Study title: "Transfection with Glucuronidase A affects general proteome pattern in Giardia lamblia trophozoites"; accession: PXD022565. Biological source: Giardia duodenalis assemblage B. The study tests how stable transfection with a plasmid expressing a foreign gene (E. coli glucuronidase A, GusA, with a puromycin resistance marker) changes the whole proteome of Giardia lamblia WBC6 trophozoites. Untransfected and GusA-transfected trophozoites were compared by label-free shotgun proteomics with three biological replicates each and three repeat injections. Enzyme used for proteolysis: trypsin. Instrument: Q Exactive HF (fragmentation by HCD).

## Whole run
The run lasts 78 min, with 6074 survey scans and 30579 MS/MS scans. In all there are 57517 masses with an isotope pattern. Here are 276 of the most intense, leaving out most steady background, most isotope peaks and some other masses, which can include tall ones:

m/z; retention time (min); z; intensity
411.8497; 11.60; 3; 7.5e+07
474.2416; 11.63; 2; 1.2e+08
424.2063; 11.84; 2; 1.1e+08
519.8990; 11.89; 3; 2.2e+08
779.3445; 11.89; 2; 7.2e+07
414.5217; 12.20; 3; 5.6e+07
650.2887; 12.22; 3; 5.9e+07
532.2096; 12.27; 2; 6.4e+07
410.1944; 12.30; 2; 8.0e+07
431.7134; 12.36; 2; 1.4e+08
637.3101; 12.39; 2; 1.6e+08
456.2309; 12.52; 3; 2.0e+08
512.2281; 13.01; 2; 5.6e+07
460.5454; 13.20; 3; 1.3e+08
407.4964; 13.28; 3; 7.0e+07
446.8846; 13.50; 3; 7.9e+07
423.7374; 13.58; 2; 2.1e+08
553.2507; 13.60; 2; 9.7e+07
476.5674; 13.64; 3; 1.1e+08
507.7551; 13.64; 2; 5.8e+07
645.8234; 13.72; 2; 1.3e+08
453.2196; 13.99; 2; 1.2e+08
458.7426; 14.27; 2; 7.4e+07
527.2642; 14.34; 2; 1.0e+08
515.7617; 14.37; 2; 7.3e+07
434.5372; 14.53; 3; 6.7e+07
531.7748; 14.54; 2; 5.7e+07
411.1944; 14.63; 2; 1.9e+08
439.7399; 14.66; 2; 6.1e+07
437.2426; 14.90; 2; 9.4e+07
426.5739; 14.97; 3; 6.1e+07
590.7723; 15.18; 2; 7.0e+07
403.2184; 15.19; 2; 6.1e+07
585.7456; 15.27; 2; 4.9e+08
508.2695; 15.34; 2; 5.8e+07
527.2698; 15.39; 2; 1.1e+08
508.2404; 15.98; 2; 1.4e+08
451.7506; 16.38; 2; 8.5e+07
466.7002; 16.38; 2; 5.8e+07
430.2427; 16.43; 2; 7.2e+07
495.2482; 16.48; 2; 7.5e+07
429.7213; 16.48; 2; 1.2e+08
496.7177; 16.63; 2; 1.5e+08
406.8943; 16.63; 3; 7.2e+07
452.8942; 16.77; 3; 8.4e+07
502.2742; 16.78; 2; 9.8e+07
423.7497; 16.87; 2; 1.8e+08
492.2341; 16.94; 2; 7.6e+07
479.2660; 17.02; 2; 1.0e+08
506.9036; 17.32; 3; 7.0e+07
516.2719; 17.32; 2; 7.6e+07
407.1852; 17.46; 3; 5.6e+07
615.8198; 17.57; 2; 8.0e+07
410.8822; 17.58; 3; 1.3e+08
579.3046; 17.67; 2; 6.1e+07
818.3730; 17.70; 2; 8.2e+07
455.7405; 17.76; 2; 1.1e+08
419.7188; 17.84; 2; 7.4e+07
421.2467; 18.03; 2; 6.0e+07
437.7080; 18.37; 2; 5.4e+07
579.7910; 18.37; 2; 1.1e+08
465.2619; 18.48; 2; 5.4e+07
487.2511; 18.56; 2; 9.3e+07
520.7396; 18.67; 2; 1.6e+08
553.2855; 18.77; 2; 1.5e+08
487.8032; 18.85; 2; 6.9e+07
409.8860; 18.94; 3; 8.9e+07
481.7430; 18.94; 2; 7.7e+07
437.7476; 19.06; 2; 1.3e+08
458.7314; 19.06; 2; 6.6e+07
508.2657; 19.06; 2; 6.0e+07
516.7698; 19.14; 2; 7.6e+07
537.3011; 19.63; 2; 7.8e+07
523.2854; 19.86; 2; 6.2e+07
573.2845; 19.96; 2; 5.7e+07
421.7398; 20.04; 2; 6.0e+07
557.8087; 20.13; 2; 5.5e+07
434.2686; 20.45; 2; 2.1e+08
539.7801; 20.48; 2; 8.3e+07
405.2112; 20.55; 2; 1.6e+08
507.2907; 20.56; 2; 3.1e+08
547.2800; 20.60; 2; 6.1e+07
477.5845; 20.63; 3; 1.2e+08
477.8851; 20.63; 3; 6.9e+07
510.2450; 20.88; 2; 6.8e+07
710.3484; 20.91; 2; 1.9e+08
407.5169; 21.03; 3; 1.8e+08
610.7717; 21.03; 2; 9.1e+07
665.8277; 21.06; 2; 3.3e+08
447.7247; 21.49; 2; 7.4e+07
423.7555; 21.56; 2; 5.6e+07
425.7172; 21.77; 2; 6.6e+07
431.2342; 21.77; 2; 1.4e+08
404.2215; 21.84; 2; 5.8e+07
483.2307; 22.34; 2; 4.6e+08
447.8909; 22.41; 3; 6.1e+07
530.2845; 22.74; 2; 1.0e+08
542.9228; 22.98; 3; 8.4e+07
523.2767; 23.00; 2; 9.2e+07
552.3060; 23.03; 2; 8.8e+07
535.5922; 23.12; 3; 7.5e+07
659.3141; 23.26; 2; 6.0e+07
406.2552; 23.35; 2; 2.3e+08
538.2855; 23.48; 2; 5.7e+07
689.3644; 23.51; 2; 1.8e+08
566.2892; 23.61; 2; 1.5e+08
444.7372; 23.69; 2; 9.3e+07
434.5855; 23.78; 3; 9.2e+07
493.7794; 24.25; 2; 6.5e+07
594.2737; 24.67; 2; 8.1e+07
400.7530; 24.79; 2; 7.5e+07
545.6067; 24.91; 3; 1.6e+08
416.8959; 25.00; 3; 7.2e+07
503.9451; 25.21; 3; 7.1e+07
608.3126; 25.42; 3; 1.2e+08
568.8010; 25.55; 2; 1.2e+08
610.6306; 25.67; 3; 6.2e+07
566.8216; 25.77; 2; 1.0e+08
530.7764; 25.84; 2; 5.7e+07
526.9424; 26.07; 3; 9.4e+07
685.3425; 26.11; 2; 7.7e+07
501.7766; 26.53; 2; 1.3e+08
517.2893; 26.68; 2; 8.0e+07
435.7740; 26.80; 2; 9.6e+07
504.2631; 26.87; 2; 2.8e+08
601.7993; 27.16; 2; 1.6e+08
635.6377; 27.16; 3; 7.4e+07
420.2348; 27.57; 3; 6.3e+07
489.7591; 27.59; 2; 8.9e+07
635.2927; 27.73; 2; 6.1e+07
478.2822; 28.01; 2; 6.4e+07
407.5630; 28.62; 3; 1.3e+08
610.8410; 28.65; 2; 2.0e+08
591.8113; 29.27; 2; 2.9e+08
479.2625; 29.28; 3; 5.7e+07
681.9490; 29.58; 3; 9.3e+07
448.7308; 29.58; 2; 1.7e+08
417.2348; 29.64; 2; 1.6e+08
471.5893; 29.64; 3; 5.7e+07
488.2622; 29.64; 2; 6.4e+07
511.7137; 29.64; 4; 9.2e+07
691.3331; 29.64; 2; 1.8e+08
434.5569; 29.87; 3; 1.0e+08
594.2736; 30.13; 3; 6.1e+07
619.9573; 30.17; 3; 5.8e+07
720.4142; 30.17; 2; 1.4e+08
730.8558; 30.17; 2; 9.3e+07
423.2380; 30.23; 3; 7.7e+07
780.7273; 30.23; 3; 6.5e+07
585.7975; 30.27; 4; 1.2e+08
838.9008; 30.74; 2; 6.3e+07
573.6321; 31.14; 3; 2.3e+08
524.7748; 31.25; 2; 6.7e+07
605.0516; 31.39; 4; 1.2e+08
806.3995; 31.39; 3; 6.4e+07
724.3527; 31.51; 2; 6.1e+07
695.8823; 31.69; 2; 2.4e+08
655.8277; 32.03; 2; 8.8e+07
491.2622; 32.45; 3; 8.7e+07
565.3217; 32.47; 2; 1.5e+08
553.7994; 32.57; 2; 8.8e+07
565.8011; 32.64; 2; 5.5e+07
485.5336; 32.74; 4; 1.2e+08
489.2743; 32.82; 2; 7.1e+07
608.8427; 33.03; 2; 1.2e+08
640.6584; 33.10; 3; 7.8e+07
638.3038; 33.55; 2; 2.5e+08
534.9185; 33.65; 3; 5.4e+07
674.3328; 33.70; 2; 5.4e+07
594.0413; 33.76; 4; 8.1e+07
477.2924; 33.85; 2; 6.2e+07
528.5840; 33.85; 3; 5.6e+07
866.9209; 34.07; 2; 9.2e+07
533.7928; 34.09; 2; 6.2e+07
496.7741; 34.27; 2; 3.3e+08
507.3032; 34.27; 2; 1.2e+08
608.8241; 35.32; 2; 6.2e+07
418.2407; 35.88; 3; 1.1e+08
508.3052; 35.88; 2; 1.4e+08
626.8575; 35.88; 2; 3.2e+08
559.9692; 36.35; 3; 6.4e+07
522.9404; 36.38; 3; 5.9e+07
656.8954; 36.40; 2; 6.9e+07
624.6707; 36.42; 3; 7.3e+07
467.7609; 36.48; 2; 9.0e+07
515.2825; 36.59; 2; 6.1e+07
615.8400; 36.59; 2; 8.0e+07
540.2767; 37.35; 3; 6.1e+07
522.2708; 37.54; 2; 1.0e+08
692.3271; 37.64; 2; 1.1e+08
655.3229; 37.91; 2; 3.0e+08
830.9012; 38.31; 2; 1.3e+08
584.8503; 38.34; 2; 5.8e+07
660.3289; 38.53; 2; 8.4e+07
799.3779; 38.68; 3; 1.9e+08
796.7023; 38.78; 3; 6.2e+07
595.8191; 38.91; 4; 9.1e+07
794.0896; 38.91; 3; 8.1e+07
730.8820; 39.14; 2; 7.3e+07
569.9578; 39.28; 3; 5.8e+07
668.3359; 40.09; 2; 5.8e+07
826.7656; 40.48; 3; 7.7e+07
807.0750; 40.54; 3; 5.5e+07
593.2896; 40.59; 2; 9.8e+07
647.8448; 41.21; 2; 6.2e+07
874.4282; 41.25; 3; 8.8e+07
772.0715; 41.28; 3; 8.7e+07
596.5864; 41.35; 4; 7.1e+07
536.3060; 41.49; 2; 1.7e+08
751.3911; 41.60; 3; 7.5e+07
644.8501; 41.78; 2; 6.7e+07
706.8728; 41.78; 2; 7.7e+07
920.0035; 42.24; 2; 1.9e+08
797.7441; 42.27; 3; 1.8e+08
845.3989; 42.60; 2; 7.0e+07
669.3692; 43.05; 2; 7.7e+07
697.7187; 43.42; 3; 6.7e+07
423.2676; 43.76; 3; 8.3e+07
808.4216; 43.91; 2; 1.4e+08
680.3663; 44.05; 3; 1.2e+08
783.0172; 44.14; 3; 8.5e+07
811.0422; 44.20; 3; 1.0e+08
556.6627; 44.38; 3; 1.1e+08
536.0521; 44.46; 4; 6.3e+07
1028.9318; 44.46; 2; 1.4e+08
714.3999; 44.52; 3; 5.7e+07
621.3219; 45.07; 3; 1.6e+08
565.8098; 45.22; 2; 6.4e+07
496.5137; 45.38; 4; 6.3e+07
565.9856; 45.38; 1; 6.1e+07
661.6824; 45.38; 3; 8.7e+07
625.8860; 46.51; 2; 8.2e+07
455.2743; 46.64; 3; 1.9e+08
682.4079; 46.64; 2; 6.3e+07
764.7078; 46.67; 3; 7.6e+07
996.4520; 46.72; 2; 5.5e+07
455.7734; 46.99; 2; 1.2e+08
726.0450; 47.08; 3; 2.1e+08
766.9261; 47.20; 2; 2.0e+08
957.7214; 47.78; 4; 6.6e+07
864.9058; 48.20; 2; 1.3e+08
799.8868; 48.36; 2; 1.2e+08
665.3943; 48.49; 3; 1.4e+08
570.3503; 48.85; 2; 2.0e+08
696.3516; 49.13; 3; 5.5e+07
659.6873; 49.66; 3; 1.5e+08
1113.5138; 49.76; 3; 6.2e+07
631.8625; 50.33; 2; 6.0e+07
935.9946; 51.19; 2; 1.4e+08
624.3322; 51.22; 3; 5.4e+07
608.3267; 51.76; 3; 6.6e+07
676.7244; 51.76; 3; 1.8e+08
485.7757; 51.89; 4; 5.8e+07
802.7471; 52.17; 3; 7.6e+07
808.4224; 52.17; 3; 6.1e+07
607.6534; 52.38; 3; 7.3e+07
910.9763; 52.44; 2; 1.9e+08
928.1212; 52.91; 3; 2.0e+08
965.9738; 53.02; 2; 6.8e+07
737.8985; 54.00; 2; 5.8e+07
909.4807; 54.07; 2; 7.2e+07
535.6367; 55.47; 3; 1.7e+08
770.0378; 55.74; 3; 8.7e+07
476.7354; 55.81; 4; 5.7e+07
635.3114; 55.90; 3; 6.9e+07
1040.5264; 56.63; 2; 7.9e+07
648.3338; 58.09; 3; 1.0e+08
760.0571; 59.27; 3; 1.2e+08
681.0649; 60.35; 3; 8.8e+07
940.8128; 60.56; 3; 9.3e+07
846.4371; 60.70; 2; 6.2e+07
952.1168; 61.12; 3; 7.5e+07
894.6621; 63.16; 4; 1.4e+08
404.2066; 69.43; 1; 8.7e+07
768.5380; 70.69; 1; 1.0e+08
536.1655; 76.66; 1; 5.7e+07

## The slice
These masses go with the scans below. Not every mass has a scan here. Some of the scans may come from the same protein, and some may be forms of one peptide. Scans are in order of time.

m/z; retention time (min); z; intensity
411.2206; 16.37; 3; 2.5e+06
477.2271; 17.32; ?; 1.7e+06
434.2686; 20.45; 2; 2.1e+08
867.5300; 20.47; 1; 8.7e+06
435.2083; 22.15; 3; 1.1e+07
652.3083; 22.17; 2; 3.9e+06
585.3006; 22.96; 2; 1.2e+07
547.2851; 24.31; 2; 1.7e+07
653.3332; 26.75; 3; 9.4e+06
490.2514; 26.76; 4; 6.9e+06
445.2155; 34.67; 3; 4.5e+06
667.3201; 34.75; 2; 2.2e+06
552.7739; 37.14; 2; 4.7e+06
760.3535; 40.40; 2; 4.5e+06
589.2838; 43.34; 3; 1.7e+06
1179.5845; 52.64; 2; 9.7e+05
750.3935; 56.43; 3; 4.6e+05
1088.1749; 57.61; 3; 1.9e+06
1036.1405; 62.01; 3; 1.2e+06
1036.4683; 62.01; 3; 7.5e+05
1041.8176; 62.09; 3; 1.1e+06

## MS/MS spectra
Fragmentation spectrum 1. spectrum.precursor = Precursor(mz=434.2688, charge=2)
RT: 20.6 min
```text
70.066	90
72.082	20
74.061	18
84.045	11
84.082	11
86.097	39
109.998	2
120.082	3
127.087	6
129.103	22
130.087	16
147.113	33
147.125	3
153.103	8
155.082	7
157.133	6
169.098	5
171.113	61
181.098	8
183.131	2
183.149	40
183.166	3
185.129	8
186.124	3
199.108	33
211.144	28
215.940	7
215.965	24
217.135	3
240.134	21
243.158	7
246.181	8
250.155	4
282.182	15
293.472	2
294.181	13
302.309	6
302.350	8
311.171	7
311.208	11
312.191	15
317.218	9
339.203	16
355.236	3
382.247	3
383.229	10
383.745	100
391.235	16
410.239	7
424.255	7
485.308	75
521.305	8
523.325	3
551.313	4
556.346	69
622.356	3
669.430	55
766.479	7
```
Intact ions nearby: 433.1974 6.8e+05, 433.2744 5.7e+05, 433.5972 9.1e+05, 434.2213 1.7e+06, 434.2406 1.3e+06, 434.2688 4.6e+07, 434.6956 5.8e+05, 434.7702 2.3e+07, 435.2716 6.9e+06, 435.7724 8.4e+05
Call: TPLAPAAVK, secure
Ion assignments:
y8^2+: 383.745
P immonium: 70.066
y5: 485.308
y6: 556.346
a2: 171.113
y7: 669.430
internal PL-CO: 183.149
L/I immonium: 86.097
b2: 199.108
y1: 147.113
internal PL: 211.144
y1-H2O: 129.103
internal APA: 240.134
V immonium: 72.082
a1: 74.061
internal PAAV: 339.203
y1-NH3: 130.087
internal PLA: 282.182
b3: 312.191
b3-H2O: 294.181
K-NH3 immonium: 84.082
b4: 383.229
y3: 317.218
internal LA: 185.129
internal PLAPAA: 521.305
b2-H2O: 181.098
y2: 246.181
y5^2+: 243.158
internal APAA: 311.171
y8: 766.479
internal LA-CO: 157.133
internal AP: 169.098
b6: 551.313
a4: 355.236
a6: 523.325
b7: 622.356

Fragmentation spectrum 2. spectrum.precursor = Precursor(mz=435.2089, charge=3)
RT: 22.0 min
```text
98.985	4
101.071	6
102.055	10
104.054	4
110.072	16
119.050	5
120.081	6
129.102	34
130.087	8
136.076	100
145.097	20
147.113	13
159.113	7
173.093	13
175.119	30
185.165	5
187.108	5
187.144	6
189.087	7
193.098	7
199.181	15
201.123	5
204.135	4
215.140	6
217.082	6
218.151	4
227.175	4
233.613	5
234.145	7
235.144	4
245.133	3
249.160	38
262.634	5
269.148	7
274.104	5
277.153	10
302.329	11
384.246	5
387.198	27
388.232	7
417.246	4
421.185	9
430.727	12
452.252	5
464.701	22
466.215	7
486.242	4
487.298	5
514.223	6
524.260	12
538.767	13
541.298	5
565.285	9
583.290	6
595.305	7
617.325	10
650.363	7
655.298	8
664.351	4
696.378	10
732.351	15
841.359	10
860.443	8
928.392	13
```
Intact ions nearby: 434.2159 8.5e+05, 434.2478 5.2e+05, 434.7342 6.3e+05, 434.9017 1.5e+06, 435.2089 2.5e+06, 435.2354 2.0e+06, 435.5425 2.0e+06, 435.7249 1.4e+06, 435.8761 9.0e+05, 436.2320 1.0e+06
Call: YLVSGEMHPDR, secure
Ion assignments:
Y immonium: 136.076
a2: 249.160
y1: 175.119
y3: 387.198
y8^2+: 464.701
H immonium: 110.072
y8: 928.392
y4: 524.260
E immonium: 102.055
y7: 841.359
b2: 277.153
y7^2+: 421.185
y5: 655.298
internal VS-CO: 159.113
internal VS: 187.108
y4^2+: 262.634
internal SGE: 274.104
M immonium: 104.054
Further peaks fit a co-eluting peptide: ILSEKDAELER (3+), giving b2 227.175, y3 417.246, y5 617.325, y6 732.351, y7 860.443

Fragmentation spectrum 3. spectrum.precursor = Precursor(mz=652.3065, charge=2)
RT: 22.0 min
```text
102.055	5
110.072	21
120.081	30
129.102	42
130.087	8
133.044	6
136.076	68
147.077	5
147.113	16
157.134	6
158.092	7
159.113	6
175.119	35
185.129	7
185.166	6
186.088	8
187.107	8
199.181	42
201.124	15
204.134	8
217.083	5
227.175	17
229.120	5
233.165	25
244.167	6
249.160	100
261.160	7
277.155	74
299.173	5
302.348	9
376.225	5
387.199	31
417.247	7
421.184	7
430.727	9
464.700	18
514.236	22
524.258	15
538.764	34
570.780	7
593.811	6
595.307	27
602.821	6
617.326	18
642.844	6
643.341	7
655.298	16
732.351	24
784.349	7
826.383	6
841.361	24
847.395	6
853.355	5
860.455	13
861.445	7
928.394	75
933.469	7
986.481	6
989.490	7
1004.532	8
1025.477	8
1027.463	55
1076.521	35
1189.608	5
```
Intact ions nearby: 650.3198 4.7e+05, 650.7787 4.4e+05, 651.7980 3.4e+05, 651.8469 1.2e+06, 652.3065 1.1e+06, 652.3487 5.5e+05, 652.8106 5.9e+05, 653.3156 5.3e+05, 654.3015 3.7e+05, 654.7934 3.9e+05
The same neutral mass as scan 2, in a different charge state and at about the same time. Shared peaks include that scan's y1, y3, y4, y5, y7, y7^2+, y8 and y8^2+.
Call: YLVSGEMHPDR, secure
Ion assignments:
a2: 249.160
y8: 928.394
b2: 277.155
Y immonium: 136.076
y9: 1027.463
y1: 175.119
y3: 387.199
y7: 841.361
y9^2+: 514.236
H immonium: 110.072
y8^2+: 464.700
y5: 655.298
y4: 524.258
internal VS: 187.107
y10^2+: 570.780
y7^2+: 421.184
y1-NH3: 158.092
internal VS-CO: 159.113
E immonium: 102.055
b3: 376.225
Further peaks fit a co-eluting peptide: ILSEKDAELER (2+), giving b2 227.175, y3 417.247, y5 617.326, y6 732.351, y8 989.490, y9 1076.521, y10 1189.608

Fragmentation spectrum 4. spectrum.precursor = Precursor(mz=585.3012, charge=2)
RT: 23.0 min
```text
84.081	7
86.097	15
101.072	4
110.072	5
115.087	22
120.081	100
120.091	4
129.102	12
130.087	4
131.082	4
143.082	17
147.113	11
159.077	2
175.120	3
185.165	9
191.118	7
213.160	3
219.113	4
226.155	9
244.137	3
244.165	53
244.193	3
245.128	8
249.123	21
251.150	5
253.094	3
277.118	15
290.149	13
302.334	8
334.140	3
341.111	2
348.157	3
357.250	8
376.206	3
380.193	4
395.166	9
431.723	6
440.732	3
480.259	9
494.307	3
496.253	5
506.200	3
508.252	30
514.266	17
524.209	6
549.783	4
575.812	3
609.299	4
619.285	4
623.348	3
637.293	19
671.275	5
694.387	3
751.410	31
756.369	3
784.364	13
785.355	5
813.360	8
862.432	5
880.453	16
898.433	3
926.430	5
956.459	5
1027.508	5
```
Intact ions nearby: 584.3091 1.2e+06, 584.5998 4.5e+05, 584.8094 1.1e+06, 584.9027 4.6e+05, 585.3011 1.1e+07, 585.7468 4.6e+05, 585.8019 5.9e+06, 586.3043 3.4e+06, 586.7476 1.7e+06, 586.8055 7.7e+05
Call: AAFEGAEHIPK, secure
Ion assignments:
F immonium: 120.081
y2: 244.165
y7: 751.410
a2: 115.087
internal FE-CO: 249.123
y9^2+: 514.266
b2: 143.082
y8: 880.453
internal FE: 277.118
L/I immonium: 86.097
b3: 290.149
y1-H2O: 129.102
y1: 147.113
y2-H2O: 226.155
internal GAEH: 395.166
y3: 357.250
b8: 813.360
K-NH3 immonium: 84.081
internal AF-CO: 191.118
y8-H2O^2+: 431.723
a8: 785.355
H immonium: 110.072
y9: 1027.508
b9: 926.430
y8-H2O: 862.432
internal HI: 251.150
internal AF: 219.113
y1-NH3: 130.087
internal EHI: 380.193
y10^2+: 549.783
y5: 623.348
y6: 694.387
y7^2+: 376.206
y8^2+: 440.732
internal FEG: 334.140
y4: 494.307
internal AFE: 348.157

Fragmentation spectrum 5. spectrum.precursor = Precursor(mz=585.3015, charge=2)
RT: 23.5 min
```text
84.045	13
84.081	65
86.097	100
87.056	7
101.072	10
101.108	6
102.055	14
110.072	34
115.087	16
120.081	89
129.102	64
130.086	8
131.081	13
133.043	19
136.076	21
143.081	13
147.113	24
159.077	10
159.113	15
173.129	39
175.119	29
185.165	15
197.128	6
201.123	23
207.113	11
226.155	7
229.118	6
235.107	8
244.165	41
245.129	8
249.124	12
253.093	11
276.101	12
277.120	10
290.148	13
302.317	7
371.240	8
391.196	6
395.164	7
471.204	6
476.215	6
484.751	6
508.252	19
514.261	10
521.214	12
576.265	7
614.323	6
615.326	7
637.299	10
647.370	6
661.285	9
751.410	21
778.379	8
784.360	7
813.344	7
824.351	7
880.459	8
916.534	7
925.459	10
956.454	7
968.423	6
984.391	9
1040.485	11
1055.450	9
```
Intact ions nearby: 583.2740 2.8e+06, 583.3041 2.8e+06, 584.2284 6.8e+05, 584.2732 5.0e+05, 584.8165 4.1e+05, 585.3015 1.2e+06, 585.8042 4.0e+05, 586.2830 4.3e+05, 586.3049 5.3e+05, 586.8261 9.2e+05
Same precursor as scan 4 and at about the same time. Recurring here: scan 4's b2, b3, b8, y1, y2, y7, y8 and y9^2+.
Call: AAFEGAEHIPK, secure
Ion assignments:
L/I immonium: 86.097
F immonium: 120.081
K-NH3 immonium: 84.081
y1-H2O: 129.102
y2: 244.165
H immonium: 110.072
y1: 147.113
y7: 751.410
a2: 115.087
E immonium: 102.055
b2: 143.081
b3: 290.148
E-H2O immonium: 84.045
y9^2+: 514.261
y8: 880.459
y1-NH3: 130.086
b8: 813.344
internal GAEH: 395.164
y2-H2O: 226.155
b5: 476.215
K immonium: 101.108

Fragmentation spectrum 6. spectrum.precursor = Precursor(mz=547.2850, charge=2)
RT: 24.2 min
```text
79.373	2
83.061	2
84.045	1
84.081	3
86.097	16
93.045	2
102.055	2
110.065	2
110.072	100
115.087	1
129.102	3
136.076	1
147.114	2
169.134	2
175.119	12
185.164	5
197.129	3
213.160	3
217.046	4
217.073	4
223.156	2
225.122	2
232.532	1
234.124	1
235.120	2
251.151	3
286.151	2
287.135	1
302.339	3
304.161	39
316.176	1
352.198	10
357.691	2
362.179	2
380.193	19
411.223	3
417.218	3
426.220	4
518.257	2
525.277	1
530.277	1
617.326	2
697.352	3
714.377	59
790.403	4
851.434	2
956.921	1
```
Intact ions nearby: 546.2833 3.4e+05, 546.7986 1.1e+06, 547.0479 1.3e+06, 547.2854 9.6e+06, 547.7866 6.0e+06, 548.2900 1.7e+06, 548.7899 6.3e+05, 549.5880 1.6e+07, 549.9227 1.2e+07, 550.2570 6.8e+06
Call: (+42.01)-SLHPVVDER, secure
Source protein: phosphoenolpyruvate carboxykinase (GTP) (QR46_2100, A0A132NV30)
Ion assignments:
H immonium: 110.072
y6: 714.377
y2: 304.161
b3: 380.193
L/I immonium: 86.097
y1: 175.119
a3: 352.198
y7^2+: 426.220
b7: 790.403
internal PV: 197.129
y7-H2O^2+: 417.218
y6-NH3: 697.352
internal LH: 251.151
internal PVVD: 411.223
internal LH-CO: 223.156
y5: 617.326
b3-H2O: 362.179
b2-H2O: 225.122
internal PV-CO: 169.134
a1: 102.055
y2-H2O: 286.151
y7: 851.434
y4: 518.257
internal HP: 235.120
y6^2+: 357.691
y2-NH3: 287.135
E-H2O immonium: 84.045

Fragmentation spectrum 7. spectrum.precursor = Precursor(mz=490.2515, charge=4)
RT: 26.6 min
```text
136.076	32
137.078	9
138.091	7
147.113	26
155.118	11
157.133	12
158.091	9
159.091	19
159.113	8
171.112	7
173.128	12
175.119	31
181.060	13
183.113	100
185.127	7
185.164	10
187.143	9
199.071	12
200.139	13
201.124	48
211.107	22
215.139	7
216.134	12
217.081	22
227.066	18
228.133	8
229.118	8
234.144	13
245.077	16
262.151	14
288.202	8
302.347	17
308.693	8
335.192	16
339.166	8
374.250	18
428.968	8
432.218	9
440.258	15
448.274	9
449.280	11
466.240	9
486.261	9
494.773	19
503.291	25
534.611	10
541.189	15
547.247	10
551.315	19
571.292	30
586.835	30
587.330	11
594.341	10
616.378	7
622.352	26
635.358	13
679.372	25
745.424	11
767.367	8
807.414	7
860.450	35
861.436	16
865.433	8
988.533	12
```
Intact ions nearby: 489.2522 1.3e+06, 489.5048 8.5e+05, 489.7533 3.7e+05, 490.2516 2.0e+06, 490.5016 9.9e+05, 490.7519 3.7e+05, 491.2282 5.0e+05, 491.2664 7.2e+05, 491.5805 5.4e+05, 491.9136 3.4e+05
Call: EVQDENAALKDELEAKR, secure
Ion assignments:
a2: 201.124
y7: 860.450
y1: 175.119
y10^2+: 586.835
y11^2+: 622.352
y12^2+: 679.372
y4: 503.291
b2-H2O: 211.107
y8^2+: 494.773
y9^2+: 551.315
y3: 374.250
y8: 988.533
y6: 745.424
y14^3+: 534.611
y1-NH3: 158.091
y4-NH3: 486.261
y15^2+: 865.433
b2: 229.118
b3-H2O: 339.166
y5^2+: 308.693
y5: 616.378

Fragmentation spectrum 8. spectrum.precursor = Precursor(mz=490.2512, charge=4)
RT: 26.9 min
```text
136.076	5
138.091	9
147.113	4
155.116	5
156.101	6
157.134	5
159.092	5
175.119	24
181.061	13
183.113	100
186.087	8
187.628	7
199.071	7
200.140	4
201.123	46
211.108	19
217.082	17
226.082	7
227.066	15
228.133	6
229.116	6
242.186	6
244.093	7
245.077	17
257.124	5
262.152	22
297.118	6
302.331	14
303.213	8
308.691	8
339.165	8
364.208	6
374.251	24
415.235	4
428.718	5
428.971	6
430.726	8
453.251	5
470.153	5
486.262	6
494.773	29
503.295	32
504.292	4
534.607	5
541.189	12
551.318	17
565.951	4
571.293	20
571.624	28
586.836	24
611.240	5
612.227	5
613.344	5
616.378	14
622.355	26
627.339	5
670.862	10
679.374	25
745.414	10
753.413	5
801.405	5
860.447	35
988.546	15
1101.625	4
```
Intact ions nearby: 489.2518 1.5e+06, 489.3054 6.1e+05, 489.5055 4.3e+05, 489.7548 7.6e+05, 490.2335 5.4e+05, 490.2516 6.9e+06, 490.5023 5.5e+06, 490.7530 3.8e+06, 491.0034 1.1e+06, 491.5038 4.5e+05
Same precursor as scan 7 and at about the same time. The peaks in common include scan 7's y7, y8, y8^2+, y9^2+, y10^2+, y11^2+, y12^2+ and y14^3+.
Call: EVQDENAALKDELEAKR, secure
Ion assignments:
a2: 201.123
y7: 860.447
y4: 503.295
y8^2+: 494.773
y11^2+: 622.355
y12^2+: 679.374
y1: 175.119
y10^2+: 586.836
y3: 374.251
b2-H2O: 211.108
y9^2+: 551.318
internal DE: 245.077
internal DE-CO: 217.082
internal DE-H2O: 227.066
y8: 988.546
y5: 616.378
y6: 745.414
y12-NH3^2+: 670.862
y7^2+: 430.726
b3-H2O: 339.165
y5^2+: 308.691
y2: 303.213
internal NA: 186.087
y3^2+: 187.628
internal QD: 244.093
b2: 229.116
internal LK: 242.186
y4-NH3: 486.262
internal VQ: 228.133
y6-H2O^2+: 364.208
y14^2+: 801.405
internal NAA: 257.124
y14^3+: 534.607
y11-H2O^2+: 613.344
y12^3+: 453.251
y9: 1101.625
internal AK: 200.140
y11^3+: 415.235

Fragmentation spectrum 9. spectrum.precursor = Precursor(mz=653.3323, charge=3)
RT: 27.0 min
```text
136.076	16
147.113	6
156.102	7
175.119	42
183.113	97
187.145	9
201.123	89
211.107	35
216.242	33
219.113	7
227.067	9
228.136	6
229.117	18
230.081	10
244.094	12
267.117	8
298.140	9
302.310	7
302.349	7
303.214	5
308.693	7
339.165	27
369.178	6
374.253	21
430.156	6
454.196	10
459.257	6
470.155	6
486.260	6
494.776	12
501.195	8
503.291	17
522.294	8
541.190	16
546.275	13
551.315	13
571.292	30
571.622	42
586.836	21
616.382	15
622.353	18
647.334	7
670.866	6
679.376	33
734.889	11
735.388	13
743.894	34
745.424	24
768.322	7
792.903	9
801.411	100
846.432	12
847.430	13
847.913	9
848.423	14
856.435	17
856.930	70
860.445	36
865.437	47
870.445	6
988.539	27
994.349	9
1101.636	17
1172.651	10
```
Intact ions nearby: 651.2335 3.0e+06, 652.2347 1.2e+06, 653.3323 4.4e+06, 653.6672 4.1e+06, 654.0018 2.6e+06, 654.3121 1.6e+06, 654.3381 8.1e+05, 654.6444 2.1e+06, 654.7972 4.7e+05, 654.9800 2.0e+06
Same neutral mass as scan 8, at another charge and at about the same time. The peaks in common include that scan's y8, y8^2+, y9, y9^2+, y10^2+, y11^2+, y12^2+ and y14^2+.
Call: EVQDENAALKDELEAKR, secure
Ion assignments:
y14^2+: 801.411
a2: 201.123
y15-NH3^2+: 856.930
y15^2+: 865.437
y1: 175.119
y7: 860.445
b2-H2O: 211.107
y13^2+: 743.894
y12^2+: 679.376
y8: 988.539
b3-H2O: 339.165
y6: 745.424
y3: 374.253
y10^2+: 586.836
y11^2+: 622.353
b2: 229.117
y4: 503.291
y15-H2O^2+: 856.435
y9: 1101.636
y5: 616.382
y13-NH3^2+: 735.388
y9^2+: 551.315
y8^2+: 494.776
internal QD: 244.094
y13-H2O^2+: 734.889
b4-H2O: 454.196
y10: 1172.651
y14-NH3^2+: 792.903
b7-H2O: 768.322
parent-H2O^3+: 647.334
y5^2+: 308.693
y4-NH3: 486.260
internal VQ: 228.136
internal DENA: 430.156
y12-NH3^2+: 670.866
y2: 303.214

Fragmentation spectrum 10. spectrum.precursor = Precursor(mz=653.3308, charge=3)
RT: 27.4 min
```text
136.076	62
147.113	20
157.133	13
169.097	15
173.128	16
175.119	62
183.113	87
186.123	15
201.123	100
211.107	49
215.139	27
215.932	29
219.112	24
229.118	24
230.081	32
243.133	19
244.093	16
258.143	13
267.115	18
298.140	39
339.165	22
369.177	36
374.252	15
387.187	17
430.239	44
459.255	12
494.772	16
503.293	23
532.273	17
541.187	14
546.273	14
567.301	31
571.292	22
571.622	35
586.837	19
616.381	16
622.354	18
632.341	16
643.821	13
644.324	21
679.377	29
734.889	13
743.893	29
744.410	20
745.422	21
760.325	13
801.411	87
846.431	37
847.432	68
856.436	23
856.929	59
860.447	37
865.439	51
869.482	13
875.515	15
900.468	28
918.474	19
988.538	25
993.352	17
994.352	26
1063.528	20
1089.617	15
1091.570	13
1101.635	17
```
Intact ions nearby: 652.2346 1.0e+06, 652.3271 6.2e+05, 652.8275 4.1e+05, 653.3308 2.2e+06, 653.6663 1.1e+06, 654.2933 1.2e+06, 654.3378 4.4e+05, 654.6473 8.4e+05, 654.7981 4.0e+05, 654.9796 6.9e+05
The same precursor as scan 9 and at about the same time. Recurring here: that scan's y8^2+, y9, y10^2+, y11^2+, y12^2+, y13^2+, y14^2+ and y15^2+.
Call: EVQDENAALKDELEAKR, secure
Ion assignments:
a2: 201.123
y14^2+: 801.411
y1: 175.119
y15-NH3^2+: 856.929
y15^2+: 865.439
b2-H2O: 211.107
y7: 860.447
y13^2+: 743.893
y12^2+: 679.377
internal EL-CO: 215.139
y8: 988.538
b2: 229.118
y15-H2O^2+: 856.436
y4: 503.293
b3-H2O: 339.165
y6: 745.422
y10^2+: 586.837
internal EL: 243.133
y11^2+: 622.354
y9: 1101.635
y8^2+: 494.772
internal QD: 244.093
y5: 616.381
y3: 374.252
y13-H2O^2+: 734.889

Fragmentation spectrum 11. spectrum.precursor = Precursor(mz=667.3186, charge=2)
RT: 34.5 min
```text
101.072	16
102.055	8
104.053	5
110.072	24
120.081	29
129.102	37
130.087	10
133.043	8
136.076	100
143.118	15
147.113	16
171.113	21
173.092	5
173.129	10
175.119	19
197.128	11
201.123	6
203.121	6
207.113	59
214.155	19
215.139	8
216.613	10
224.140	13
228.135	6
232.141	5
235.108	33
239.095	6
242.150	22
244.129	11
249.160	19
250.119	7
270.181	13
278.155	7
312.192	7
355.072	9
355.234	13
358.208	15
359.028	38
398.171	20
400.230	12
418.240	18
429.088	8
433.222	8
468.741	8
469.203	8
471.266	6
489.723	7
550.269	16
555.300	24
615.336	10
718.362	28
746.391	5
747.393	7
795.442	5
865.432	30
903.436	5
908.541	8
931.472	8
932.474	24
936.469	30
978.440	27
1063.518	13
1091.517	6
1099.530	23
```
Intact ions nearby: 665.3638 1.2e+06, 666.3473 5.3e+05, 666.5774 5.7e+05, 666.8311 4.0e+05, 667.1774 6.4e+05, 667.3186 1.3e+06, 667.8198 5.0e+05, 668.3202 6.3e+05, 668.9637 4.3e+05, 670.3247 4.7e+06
Call: SFYAFYHSVGR, secure
Source protein: phosphoenolpyruvate carboxykinase (GTP) (QR46_2100, A0A132NV30)
Ion assignments:
Y immonium: 136.076
a2: 207.113
b2: 235.108
y7: 865.432
y8: 936.469
F immonium: 120.081
y6: 718.362
y5: 555.300
H immonium: 110.072
y9: 1099.530
b3: 398.171
y1: 175.119
y4: 418.240
y9^2+: 550.269
y4-H2O: 400.230
internal SVG: 244.129
y7^2+: 433.222
y8^2+: 468.741
b4: 469.203
y5^2+: 278.155
y2: 232.141

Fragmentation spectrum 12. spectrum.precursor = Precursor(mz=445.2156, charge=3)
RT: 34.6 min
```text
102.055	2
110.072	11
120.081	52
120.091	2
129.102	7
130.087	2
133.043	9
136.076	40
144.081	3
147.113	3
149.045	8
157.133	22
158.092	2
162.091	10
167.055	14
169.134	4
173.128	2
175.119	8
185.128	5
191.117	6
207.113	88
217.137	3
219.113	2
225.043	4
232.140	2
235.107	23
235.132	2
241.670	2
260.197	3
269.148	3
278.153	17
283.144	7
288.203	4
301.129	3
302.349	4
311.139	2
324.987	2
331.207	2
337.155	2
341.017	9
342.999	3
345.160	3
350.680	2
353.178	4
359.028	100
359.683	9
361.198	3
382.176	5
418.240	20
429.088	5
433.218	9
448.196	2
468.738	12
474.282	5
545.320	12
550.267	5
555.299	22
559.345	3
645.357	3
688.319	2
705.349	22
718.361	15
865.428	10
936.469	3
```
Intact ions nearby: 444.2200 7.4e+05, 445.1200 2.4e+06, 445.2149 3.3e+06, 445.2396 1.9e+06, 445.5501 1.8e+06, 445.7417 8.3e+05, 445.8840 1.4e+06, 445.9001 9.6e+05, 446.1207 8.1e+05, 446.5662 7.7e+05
Same neutral mass as scan 11, at another charge and at about the same time. Shared peaks include that scan's y5, y5^2+, y6, y7, y7^2+, y8, y8^2+ and y9^2+.
Call: SFYAFYHSVGR, secure
Source protein: phosphoenolpyruvate carboxykinase (GTP) (QR46_2100, A0A132NV30)
Ion assignments:
a2: 207.113
F immonium: 120.081
Y immonium: 136.076
b2: 235.107
y5: 555.299
y4: 418.240
y5^2+: 278.153
y6: 718.361
y8^2+: 468.738
H immonium: 110.072
y7: 865.428
y7^2+: 433.218
y6^2+: 359.683
y1: 175.119
internal FY-CO: 283.144
internal AF-CO: 191.117
y9^2+: 550.267
internal FYA: 382.176
y5-H2O^2+: 269.148
internal YH: 301.129
y8: 936.469
internal AF: 219.113
y2: 232.140
y6-H2O^2+: 350.680
internal FY: 311.139
y3: 331.207
internal FYH: 448.196
y1-NH3: 158.092

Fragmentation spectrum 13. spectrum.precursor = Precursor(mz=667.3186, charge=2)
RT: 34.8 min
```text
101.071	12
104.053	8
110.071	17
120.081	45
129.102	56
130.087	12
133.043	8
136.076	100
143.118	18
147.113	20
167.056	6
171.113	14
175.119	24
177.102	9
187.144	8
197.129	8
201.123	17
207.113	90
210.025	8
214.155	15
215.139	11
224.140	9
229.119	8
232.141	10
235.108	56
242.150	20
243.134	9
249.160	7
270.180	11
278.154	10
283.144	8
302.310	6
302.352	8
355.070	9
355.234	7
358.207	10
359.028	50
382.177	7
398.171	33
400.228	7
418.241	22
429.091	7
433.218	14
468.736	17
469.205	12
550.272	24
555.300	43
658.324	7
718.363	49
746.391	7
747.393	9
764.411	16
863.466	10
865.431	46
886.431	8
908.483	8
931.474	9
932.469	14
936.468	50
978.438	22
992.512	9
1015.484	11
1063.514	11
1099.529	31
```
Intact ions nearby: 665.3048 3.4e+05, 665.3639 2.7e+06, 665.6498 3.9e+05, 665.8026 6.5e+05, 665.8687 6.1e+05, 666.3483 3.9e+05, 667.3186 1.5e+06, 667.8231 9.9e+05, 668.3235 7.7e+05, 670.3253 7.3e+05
The same precursor as scan 11 and at about the same time. The peaks in common include that scan's y5^2+, y6, y7, y7^2+, y8, y8^2+, y9 and y9^2+.
Call: SFYAFYHSVGR, secure
Source protein: phosphoenolpyruvate carboxykinase (GTP) (QR46_2100, A0A132NV30)
Ion assignments:
Y immonium: 136.076
a2: 207.113
b2: 235.108
y8: 936.468
y6: 718.363
y7: 865.431
F immonium: 120.081
y5: 555.300
b3: 398.171
y9: 1099.529
y9^2+: 550.272
y1: 175.119
y4: 418.241
H immonium: 110.071
y8^2+: 468.736
y7^2+: 433.218
b4: 469.205
y5^2+: 278.154
y2: 232.141
internal FYA: 382.177
y4-H2O: 400.228

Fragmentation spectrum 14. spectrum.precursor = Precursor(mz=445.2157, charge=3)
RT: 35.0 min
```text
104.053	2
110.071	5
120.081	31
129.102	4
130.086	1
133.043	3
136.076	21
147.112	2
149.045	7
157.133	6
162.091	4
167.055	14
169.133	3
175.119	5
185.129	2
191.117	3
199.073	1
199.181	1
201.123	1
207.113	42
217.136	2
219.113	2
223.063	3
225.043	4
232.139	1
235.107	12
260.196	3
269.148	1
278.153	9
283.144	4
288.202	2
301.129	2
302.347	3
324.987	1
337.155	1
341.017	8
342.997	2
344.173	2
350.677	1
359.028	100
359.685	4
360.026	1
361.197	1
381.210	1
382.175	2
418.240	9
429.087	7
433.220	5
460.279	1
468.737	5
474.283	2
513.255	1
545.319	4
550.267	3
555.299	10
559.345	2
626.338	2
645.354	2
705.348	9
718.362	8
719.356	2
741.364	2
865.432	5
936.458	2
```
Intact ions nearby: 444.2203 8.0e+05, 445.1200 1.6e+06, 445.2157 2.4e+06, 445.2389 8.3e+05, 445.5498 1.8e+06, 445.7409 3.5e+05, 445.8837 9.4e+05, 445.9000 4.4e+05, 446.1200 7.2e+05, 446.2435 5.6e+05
Same precursor as scan 12 and at about the same time. Recurring here: scan 12's y5^2+, y6, y6^2+, y7, y7^2+, y8, y8^2+ and y9^2+.
Call: SFYAFYHSVGR, secure
Source protein: phosphoenolpyruvate carboxykinase (GTP) (QR46_2100, A0A132NV30)
Ion assignments:
a2: 207.113
F immonium: 120.081
Y immonium: 136.076
b2: 235.107
y5: 555.299
y5^2+: 278.153
y4: 418.240
y6: 718.362
H immonium: 110.071
y8^2+: 468.737
y1: 175.119
y7^2+: 433.220
y7: 865.432
y6^2+: 359.685
internal AF-CO: 191.117
y9^2+: 550.267
y8: 936.458
internal FYA: 382.175
internal YH: 301.129
internal AF: 219.113
y5-H2O^2+: 269.148
y2: 232.139
y6-H2O^2+: 350.677

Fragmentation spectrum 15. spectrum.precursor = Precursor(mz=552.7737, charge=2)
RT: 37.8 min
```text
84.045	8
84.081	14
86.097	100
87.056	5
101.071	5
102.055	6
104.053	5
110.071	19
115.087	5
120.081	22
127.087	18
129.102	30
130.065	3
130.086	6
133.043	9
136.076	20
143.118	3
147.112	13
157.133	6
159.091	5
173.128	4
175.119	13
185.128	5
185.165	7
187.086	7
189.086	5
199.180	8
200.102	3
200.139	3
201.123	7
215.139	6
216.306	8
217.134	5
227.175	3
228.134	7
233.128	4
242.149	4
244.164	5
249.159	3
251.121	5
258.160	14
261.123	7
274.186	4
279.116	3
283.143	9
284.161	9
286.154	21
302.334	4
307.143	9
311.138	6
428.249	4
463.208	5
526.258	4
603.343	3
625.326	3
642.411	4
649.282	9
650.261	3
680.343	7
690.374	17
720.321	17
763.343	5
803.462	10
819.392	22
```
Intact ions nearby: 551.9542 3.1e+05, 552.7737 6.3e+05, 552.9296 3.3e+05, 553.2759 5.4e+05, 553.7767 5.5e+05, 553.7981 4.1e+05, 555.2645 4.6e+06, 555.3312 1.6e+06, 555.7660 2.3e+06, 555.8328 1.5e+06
Call: VWVAWAC(+57.02)GR, secure
Source protein: phosphoenolpyruvate carboxykinase (GTP) (QR46_2100, A0A132NV30)
Ion assignments:
y7: 819.392
b2: 286.154
y6: 720.321
a2: 258.160
y1: 175.119
C(cam) immonium: 133.043
y5: 649.282
W immonium: 159.091
y4: 463.208

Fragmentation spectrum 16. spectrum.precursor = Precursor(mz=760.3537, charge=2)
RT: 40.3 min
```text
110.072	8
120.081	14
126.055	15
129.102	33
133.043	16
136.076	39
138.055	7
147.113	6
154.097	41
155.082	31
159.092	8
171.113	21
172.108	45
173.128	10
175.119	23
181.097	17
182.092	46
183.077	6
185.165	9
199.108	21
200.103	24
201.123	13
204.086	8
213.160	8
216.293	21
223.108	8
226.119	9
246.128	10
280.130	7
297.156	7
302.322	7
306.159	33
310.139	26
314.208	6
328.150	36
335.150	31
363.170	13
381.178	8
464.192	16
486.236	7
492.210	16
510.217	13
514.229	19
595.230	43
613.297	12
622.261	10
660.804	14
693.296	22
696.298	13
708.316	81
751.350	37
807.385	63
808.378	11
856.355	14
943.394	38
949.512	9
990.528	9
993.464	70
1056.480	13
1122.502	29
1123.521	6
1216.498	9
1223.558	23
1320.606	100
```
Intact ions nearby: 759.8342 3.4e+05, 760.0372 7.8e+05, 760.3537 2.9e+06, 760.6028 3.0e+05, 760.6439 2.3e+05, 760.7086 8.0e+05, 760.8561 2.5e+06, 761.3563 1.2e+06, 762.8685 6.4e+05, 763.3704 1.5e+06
Call: QAPTEWVIMEC(+57.02)R, secure
Source protein: phosphoenolpyruvate carboxykinase (GTP) (QR46_2100, A0A132NV30)
Ion assignments:
y10: 1320.606
y5: 708.316
y7: 993.464
y6: 807.385
b2-H2O: 182.092
a2: 172.108
y4: 595.230
parent-H2O^2+: 751.350
internal PTE: 328.150
y2: 335.150
y8: 1122.502
internal PTE-H2O: 310.139
b2: 200.103
y1: 175.119
y9: 1223.558
internal PT: 199.108
internal PT-CO: 171.113
internal PTEW: 514.229
internal PT-H2O: 181.097
C(cam) immonium: 133.043
y3: 464.192
y10^2+: 660.804
b5-NH3: 510.217
b6-NH3: 696.298
internal PTEWV: 613.297
internal VI-CO: 185.165
W immonium: 159.092
b4-NH3: 381.178
internal VI: 213.160
b3: 297.156
b3-NH3: 280.130
b2-NH3: 183.077

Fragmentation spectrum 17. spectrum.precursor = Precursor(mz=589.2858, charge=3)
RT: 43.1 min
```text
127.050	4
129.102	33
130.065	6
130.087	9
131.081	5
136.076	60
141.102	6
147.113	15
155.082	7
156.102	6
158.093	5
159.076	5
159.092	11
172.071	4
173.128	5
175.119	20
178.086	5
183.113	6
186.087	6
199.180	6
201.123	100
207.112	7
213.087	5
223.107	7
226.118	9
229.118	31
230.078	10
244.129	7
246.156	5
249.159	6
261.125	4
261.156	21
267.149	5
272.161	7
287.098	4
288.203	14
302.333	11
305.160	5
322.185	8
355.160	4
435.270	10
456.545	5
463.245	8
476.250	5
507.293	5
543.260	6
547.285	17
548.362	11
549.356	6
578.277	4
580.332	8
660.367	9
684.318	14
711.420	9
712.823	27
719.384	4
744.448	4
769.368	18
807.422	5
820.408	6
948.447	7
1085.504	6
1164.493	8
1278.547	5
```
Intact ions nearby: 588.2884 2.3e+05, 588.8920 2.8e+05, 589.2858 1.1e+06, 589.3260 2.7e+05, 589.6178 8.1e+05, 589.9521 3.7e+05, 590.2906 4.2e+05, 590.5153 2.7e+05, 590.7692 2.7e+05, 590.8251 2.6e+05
Call: DILGPDDDFRDFVNK, secure
Ion assignments:
a2: 201.123
y1-H2O: 129.102
b2: 229.118
y12^2+: 712.823
y2: 261.156
y13^2+: 769.368
y1: 147.113
y11^2+: 684.318
y1-NH3: 130.087
y7^2+: 463.245
y2-NH3: 244.129
y4: 507.293
y2^2+: 131.081
y9^2+: 578.277

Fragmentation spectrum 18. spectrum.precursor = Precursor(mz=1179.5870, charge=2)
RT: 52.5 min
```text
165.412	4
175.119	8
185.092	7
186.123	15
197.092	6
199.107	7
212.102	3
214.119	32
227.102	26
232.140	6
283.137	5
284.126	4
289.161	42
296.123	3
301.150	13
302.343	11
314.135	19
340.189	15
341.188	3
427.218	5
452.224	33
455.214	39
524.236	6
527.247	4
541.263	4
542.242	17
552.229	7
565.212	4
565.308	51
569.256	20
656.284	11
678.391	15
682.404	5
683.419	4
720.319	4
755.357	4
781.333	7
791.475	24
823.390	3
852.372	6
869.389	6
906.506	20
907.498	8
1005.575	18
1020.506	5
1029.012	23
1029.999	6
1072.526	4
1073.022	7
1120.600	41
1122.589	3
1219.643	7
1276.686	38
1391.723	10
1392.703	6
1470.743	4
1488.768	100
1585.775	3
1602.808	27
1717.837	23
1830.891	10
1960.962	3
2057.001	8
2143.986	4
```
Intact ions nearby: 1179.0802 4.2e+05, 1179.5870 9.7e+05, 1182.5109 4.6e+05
Call: NVSPELDNPDGVDVDLILYGGR picked at isotope +1, secure
Source protein: phosphoenolpyruvate carboxykinase (GTP) (QR46_2100, A0A132NV30)
Ion assignments:
y14: 1488.768
y5: 565.308
y3: 289.161
y10: 1120.600
internal PELD: 455.214
y12: 1276.686
y4: 452.224
b2: 214.119
y15: 1602.808
internal PE: 227.102
y7: 791.475
y19^2+: 1029.012
y16: 1717.837
y8: 906.506
internal PELDN: 569.256
internal SPE: 314.135
y9: 1005.575
y6: 678.391
internal PEL: 340.189
a2: 186.123
b3: 301.150
y13: 1391.723
y19: 2057.001
y1: 175.119
y20^2+ M+1: 1073.022
internal SP: 185.092
internal PE-CO: 199.107
y2: 232.140
b8-NH3: 852.372
b2-NH3: 197.092
internal SPEL: 427.218
y19-NH3^2+: 1020.506
b3-H2O: 283.137
y14-H2O: 1470.743
y20^2+: 1072.526
b5: 527.247
b7: 755.357
b3-NH3: 284.126
y15-NH3: 1585.775
internal SPE-H2O: 296.123
internal NP: 212.102

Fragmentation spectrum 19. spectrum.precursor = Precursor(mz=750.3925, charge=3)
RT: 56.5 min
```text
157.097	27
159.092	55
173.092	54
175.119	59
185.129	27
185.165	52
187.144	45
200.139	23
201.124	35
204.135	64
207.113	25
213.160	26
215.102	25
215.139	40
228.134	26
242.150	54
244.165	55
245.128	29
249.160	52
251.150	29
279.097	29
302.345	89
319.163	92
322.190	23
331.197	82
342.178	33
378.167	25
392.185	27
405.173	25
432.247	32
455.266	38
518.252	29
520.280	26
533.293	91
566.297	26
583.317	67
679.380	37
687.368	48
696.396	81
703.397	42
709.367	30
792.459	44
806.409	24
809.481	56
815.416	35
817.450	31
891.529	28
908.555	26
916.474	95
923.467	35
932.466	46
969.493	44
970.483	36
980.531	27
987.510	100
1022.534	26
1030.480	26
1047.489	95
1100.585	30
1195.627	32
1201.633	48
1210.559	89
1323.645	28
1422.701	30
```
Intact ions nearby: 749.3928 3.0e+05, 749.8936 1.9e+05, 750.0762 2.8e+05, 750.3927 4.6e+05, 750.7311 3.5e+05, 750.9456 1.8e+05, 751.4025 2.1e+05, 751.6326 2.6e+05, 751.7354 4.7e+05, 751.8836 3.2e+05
Call: TAYSLVGNIETIATQDLQSPK, secure
Ion assignments:
y9: 987.510
y8: 916.474
y3: 331.197
y2: 244.165
b2: 173.092
y11: 1201.633
y6: 687.368
y9-H2O: 969.493
y9-NH3: 970.483
y10: 1100.585
y3-H2O^2+: 157.097
b4-H2O: 405.173
b8: 806.409

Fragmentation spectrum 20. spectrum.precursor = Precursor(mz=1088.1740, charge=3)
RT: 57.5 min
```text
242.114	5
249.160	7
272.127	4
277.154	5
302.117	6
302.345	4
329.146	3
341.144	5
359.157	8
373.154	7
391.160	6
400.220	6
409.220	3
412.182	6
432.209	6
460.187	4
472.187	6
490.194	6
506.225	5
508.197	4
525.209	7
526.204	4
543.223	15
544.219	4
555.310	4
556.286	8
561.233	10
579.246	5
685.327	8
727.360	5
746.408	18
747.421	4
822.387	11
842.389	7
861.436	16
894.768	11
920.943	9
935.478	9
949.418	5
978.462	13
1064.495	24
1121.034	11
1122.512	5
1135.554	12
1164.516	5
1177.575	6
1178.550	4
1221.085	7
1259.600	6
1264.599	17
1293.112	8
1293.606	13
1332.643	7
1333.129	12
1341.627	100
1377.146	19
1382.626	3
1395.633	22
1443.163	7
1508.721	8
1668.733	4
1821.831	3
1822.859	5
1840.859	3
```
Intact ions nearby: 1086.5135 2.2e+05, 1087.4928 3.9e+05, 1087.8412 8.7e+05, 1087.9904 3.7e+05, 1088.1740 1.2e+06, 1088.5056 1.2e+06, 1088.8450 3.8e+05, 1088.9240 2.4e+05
Call: TSTSMAPGSSIIGDDMVYMQIVDDNMGIRR picked at isotope +2, probable
Source protein: phosphoenolpyruvate carboxykinase (GTP) (QR46_2100, A0A132NV30)
Ion assignments:
y24^2+: 1341.627
y18^2+: 1064.495
y25^2+: 1377.146
y6: 746.408
y22^2+: 1264.599
y7: 861.436
y23^2+ M+1: 1293.606
y16^2+: 978.462
y24-NH3^2+: 1333.129
y19^2+: 1121.034
b6-H2O: 561.233
y15^2+: 920.943
b4-H2O: 359.157
y23^2+: 1293.112
y21^2+: 1221.085
y24-H2O^2+: 1332.643
b5-H2O: 490.194
y20^2+: 1177.575
internal PGS: 242.114
b6: 579.246
y15-H2O: 1822.859
b3-H2O: 272.127
internal PGSSII: 555.310
b5: 508.197
y15: 1840.859
internal PGSS: 329.146

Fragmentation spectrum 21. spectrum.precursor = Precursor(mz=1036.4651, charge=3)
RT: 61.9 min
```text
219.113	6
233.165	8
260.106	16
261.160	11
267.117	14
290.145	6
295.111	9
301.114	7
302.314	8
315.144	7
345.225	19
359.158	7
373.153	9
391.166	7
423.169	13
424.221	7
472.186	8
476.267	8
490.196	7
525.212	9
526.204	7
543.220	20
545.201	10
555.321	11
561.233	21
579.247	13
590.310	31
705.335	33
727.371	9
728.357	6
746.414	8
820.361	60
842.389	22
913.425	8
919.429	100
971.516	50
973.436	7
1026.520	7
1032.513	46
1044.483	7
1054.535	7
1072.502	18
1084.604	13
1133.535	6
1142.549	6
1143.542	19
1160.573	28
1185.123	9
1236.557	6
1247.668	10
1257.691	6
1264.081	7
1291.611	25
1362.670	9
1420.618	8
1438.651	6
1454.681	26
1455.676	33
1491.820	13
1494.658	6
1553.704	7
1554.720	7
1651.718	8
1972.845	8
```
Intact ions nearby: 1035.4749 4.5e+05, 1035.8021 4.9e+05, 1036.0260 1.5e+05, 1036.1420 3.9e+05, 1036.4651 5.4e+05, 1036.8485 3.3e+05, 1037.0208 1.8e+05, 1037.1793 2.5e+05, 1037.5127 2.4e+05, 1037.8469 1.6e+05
Call: TSTSMAPGSSIIGDDMVYMQIVDDNMGIR picked at isotope +3, probable
Source protein: phosphoenolpyruvate carboxykinase (GTP) (QR46_2100, A0A132NV30)
Ion assignments:
y8: 919.429
b9: 820.361
y9: 1032.513
y6: 705.335
y12 M+1: 1455.676
y5: 590.310
y10: 1160.573
y12: 1454.681
y11: 1291.611
b6-H2O: 561.233
y10-NH3: 1143.542
y3: 345.225
internal MQ: 260.106
internal YM-CO: 267.117
b6: 579.247
internal YMQ: 423.169
internal YM: 295.111
y4: 476.267
b15: 1420.618
b5-H2O: 490.196
b4-H2O: 359.158
internal TSMA: 391.166
b12: 1133.535
y10-H2O: 1142.549

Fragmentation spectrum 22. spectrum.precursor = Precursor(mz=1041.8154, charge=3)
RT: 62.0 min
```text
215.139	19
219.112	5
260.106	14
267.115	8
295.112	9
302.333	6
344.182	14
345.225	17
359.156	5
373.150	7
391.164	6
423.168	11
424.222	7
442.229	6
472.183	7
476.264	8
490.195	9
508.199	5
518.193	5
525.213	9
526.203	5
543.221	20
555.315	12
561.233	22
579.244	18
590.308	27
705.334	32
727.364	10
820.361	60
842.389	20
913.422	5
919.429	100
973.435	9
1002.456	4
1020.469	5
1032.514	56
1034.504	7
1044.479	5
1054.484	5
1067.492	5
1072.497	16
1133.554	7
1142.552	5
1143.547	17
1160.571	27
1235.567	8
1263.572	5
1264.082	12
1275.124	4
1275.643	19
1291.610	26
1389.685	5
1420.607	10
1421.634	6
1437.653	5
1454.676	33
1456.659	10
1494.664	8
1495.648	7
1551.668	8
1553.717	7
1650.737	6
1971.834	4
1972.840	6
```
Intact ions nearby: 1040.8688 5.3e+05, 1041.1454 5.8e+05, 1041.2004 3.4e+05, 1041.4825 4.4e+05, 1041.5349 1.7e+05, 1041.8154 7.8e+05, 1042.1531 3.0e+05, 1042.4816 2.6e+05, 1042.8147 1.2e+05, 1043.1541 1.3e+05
Call: TSTSMAPGSSIIGDDM(+15.99)VYMQIVDDNMGIR picked at isotope +3, probable
Source protein: phosphoenolpyruvate carboxykinase (GTP) (QR46_2100, A0A132NV30)
Ion assignments:
y8: 919.429
y9: 1032.514
y12: 1454.676
y6: 705.334
y10: 1160.571
y5: 590.308
y11: 1291.610
b6-H2O: 561.233
b6: 579.244
y3: 345.225
y10-NH3: 1143.547
internal MQ: 260.106
internal PGSSII: 555.315
internal YMQ: 423.168
b5-H2O: 490.195
internal YM: 295.112
internal YM-CO: 267.115
y4: 476.264
b12: 1133.554
internal TSMA: 391.164
internal PGSSI: 442.229
b11: 1020.469
y12-NH3: 1437.653
b4-H2O: 359.156
y10-H2O: 1142.552
b11-H2O: 1002.456

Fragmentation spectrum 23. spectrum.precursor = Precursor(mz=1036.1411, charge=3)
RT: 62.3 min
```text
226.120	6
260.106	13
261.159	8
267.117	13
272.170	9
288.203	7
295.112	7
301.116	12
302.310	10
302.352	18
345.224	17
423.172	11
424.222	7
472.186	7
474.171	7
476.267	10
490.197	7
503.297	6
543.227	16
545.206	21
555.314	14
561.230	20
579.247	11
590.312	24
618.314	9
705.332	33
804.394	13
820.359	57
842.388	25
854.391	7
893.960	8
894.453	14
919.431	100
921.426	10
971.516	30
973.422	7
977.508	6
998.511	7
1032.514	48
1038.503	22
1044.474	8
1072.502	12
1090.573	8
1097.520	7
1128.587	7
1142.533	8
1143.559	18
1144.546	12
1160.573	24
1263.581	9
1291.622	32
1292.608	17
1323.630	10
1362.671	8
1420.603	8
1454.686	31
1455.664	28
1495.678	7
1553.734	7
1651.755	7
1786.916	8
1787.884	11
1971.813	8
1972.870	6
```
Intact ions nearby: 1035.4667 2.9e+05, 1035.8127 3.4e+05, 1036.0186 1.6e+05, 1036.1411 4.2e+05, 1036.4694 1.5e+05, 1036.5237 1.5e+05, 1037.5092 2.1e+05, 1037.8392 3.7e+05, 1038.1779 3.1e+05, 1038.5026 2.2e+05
Call: TSTSMAPGSSIIGDDMVYMQIVDDNMGIR picked at isotope +2, secure
Source protein: phosphoenolpyruvate carboxykinase (GTP) (QR46_2100, A0A132NV30)
Ion assignments:
y8: 919.431
b9: 820.359
y9: 1032.514
y6: 705.332
y11: 1291.622
y12: 1454.686
y10: 1160.573
y5: 590.312
b6-H2O: 561.230
y10-NH3: 1143.559
y3: 345.224
internal PGSSII: 555.314
internal YM-CO: 267.117
internal MQ: 260.106
b6: 579.247
internal YMQ: 423.172
y4: 476.267
y23^2+: 1263.581
b15: 1420.603
b5-H2O: 490.197
y13: 1553.734
internal YM: 295.112
y2: 288.203
internal APG: 226.120

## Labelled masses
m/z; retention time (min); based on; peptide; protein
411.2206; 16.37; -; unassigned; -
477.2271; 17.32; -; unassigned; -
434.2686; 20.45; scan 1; TPLAPAAVK; -
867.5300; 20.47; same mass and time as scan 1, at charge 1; TPLAPAAVK; -
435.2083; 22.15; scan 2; YLVSGEMHPDR; -
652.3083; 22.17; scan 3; YLVSGEMHPDR; -
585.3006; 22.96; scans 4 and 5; AAFEGAEHIPK; -
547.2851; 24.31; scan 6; (+42.01)-SLHPVVDER; phosphoenolpyruvate carboxykinase (GTP) (A0A132NV30)
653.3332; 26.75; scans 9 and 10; EVQDENAALKDELEAKR; -
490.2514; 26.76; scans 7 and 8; EVQDENAALKDELEAKR; -
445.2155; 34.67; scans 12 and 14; SFYAFYHSVGR; phosphoenolpyruvate carboxykinase (GTP) (A0A132NV30)
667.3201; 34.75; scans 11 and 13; SFYAFYHSVGR; phosphoenolpyruvate carboxykinase (GTP) (A0A132NV30)
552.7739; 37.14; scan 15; VWVAWAC(+57.02)GR; phosphoenolpyruvate carboxykinase (GTP) (A0A132NV30)
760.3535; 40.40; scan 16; QAPTEWVIMEC(+57.02)R; phosphoenolpyruvate carboxykinase (GTP) (A0A132NV30)
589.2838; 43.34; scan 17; DILGPDDDFRDFVNK; -
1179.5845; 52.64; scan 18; NVSPELDNPDGVDVDLILYGGR picked at isotope +1; phosphoenolpyruvate carboxykinase (GTP) (A0A132NV30)
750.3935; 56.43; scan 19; TAYSLVGNIETIATQDLQSPK; -
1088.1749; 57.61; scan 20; TSTSMAPGSSIIGDDMVYMQIVDDNMGIRR picked at isotope +2; phosphoenolpyruvate carboxykinase (GTP) (A0A132NV30)
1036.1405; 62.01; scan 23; TSTSMAPGSSIIGDDMVYMQIVDDNMGIR picked at isotope +2; phosphoenolpyruvate carboxykinase (GTP) (A0A132NV30)
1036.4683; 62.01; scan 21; TSTSMAPGSSIIGDDMVYMQIVDDNMGIR picked at isotope +3; phosphoenolpyruvate carboxykinase (GTP) (A0A132NV30)
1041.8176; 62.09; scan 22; TSTSMAPGSSIIGDDM(+15.99)VYMQIVDDNMGIR picked at isotope +3; phosphoenolpyruvate carboxykinase (GTP) (A0A132NV30)

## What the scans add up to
- Scans 6, 11, 12, 13, 14, 15, 16, 18, 20, 21, 22 and 23: 7 peptides of phosphoenolpyruvate carboxykinase (GTP) (QR46_2100, A0A132NV30). These scans cover residues 2-10, 181-191, 282-311, 414-435, 534-542 and 606-617 of its 654 residues.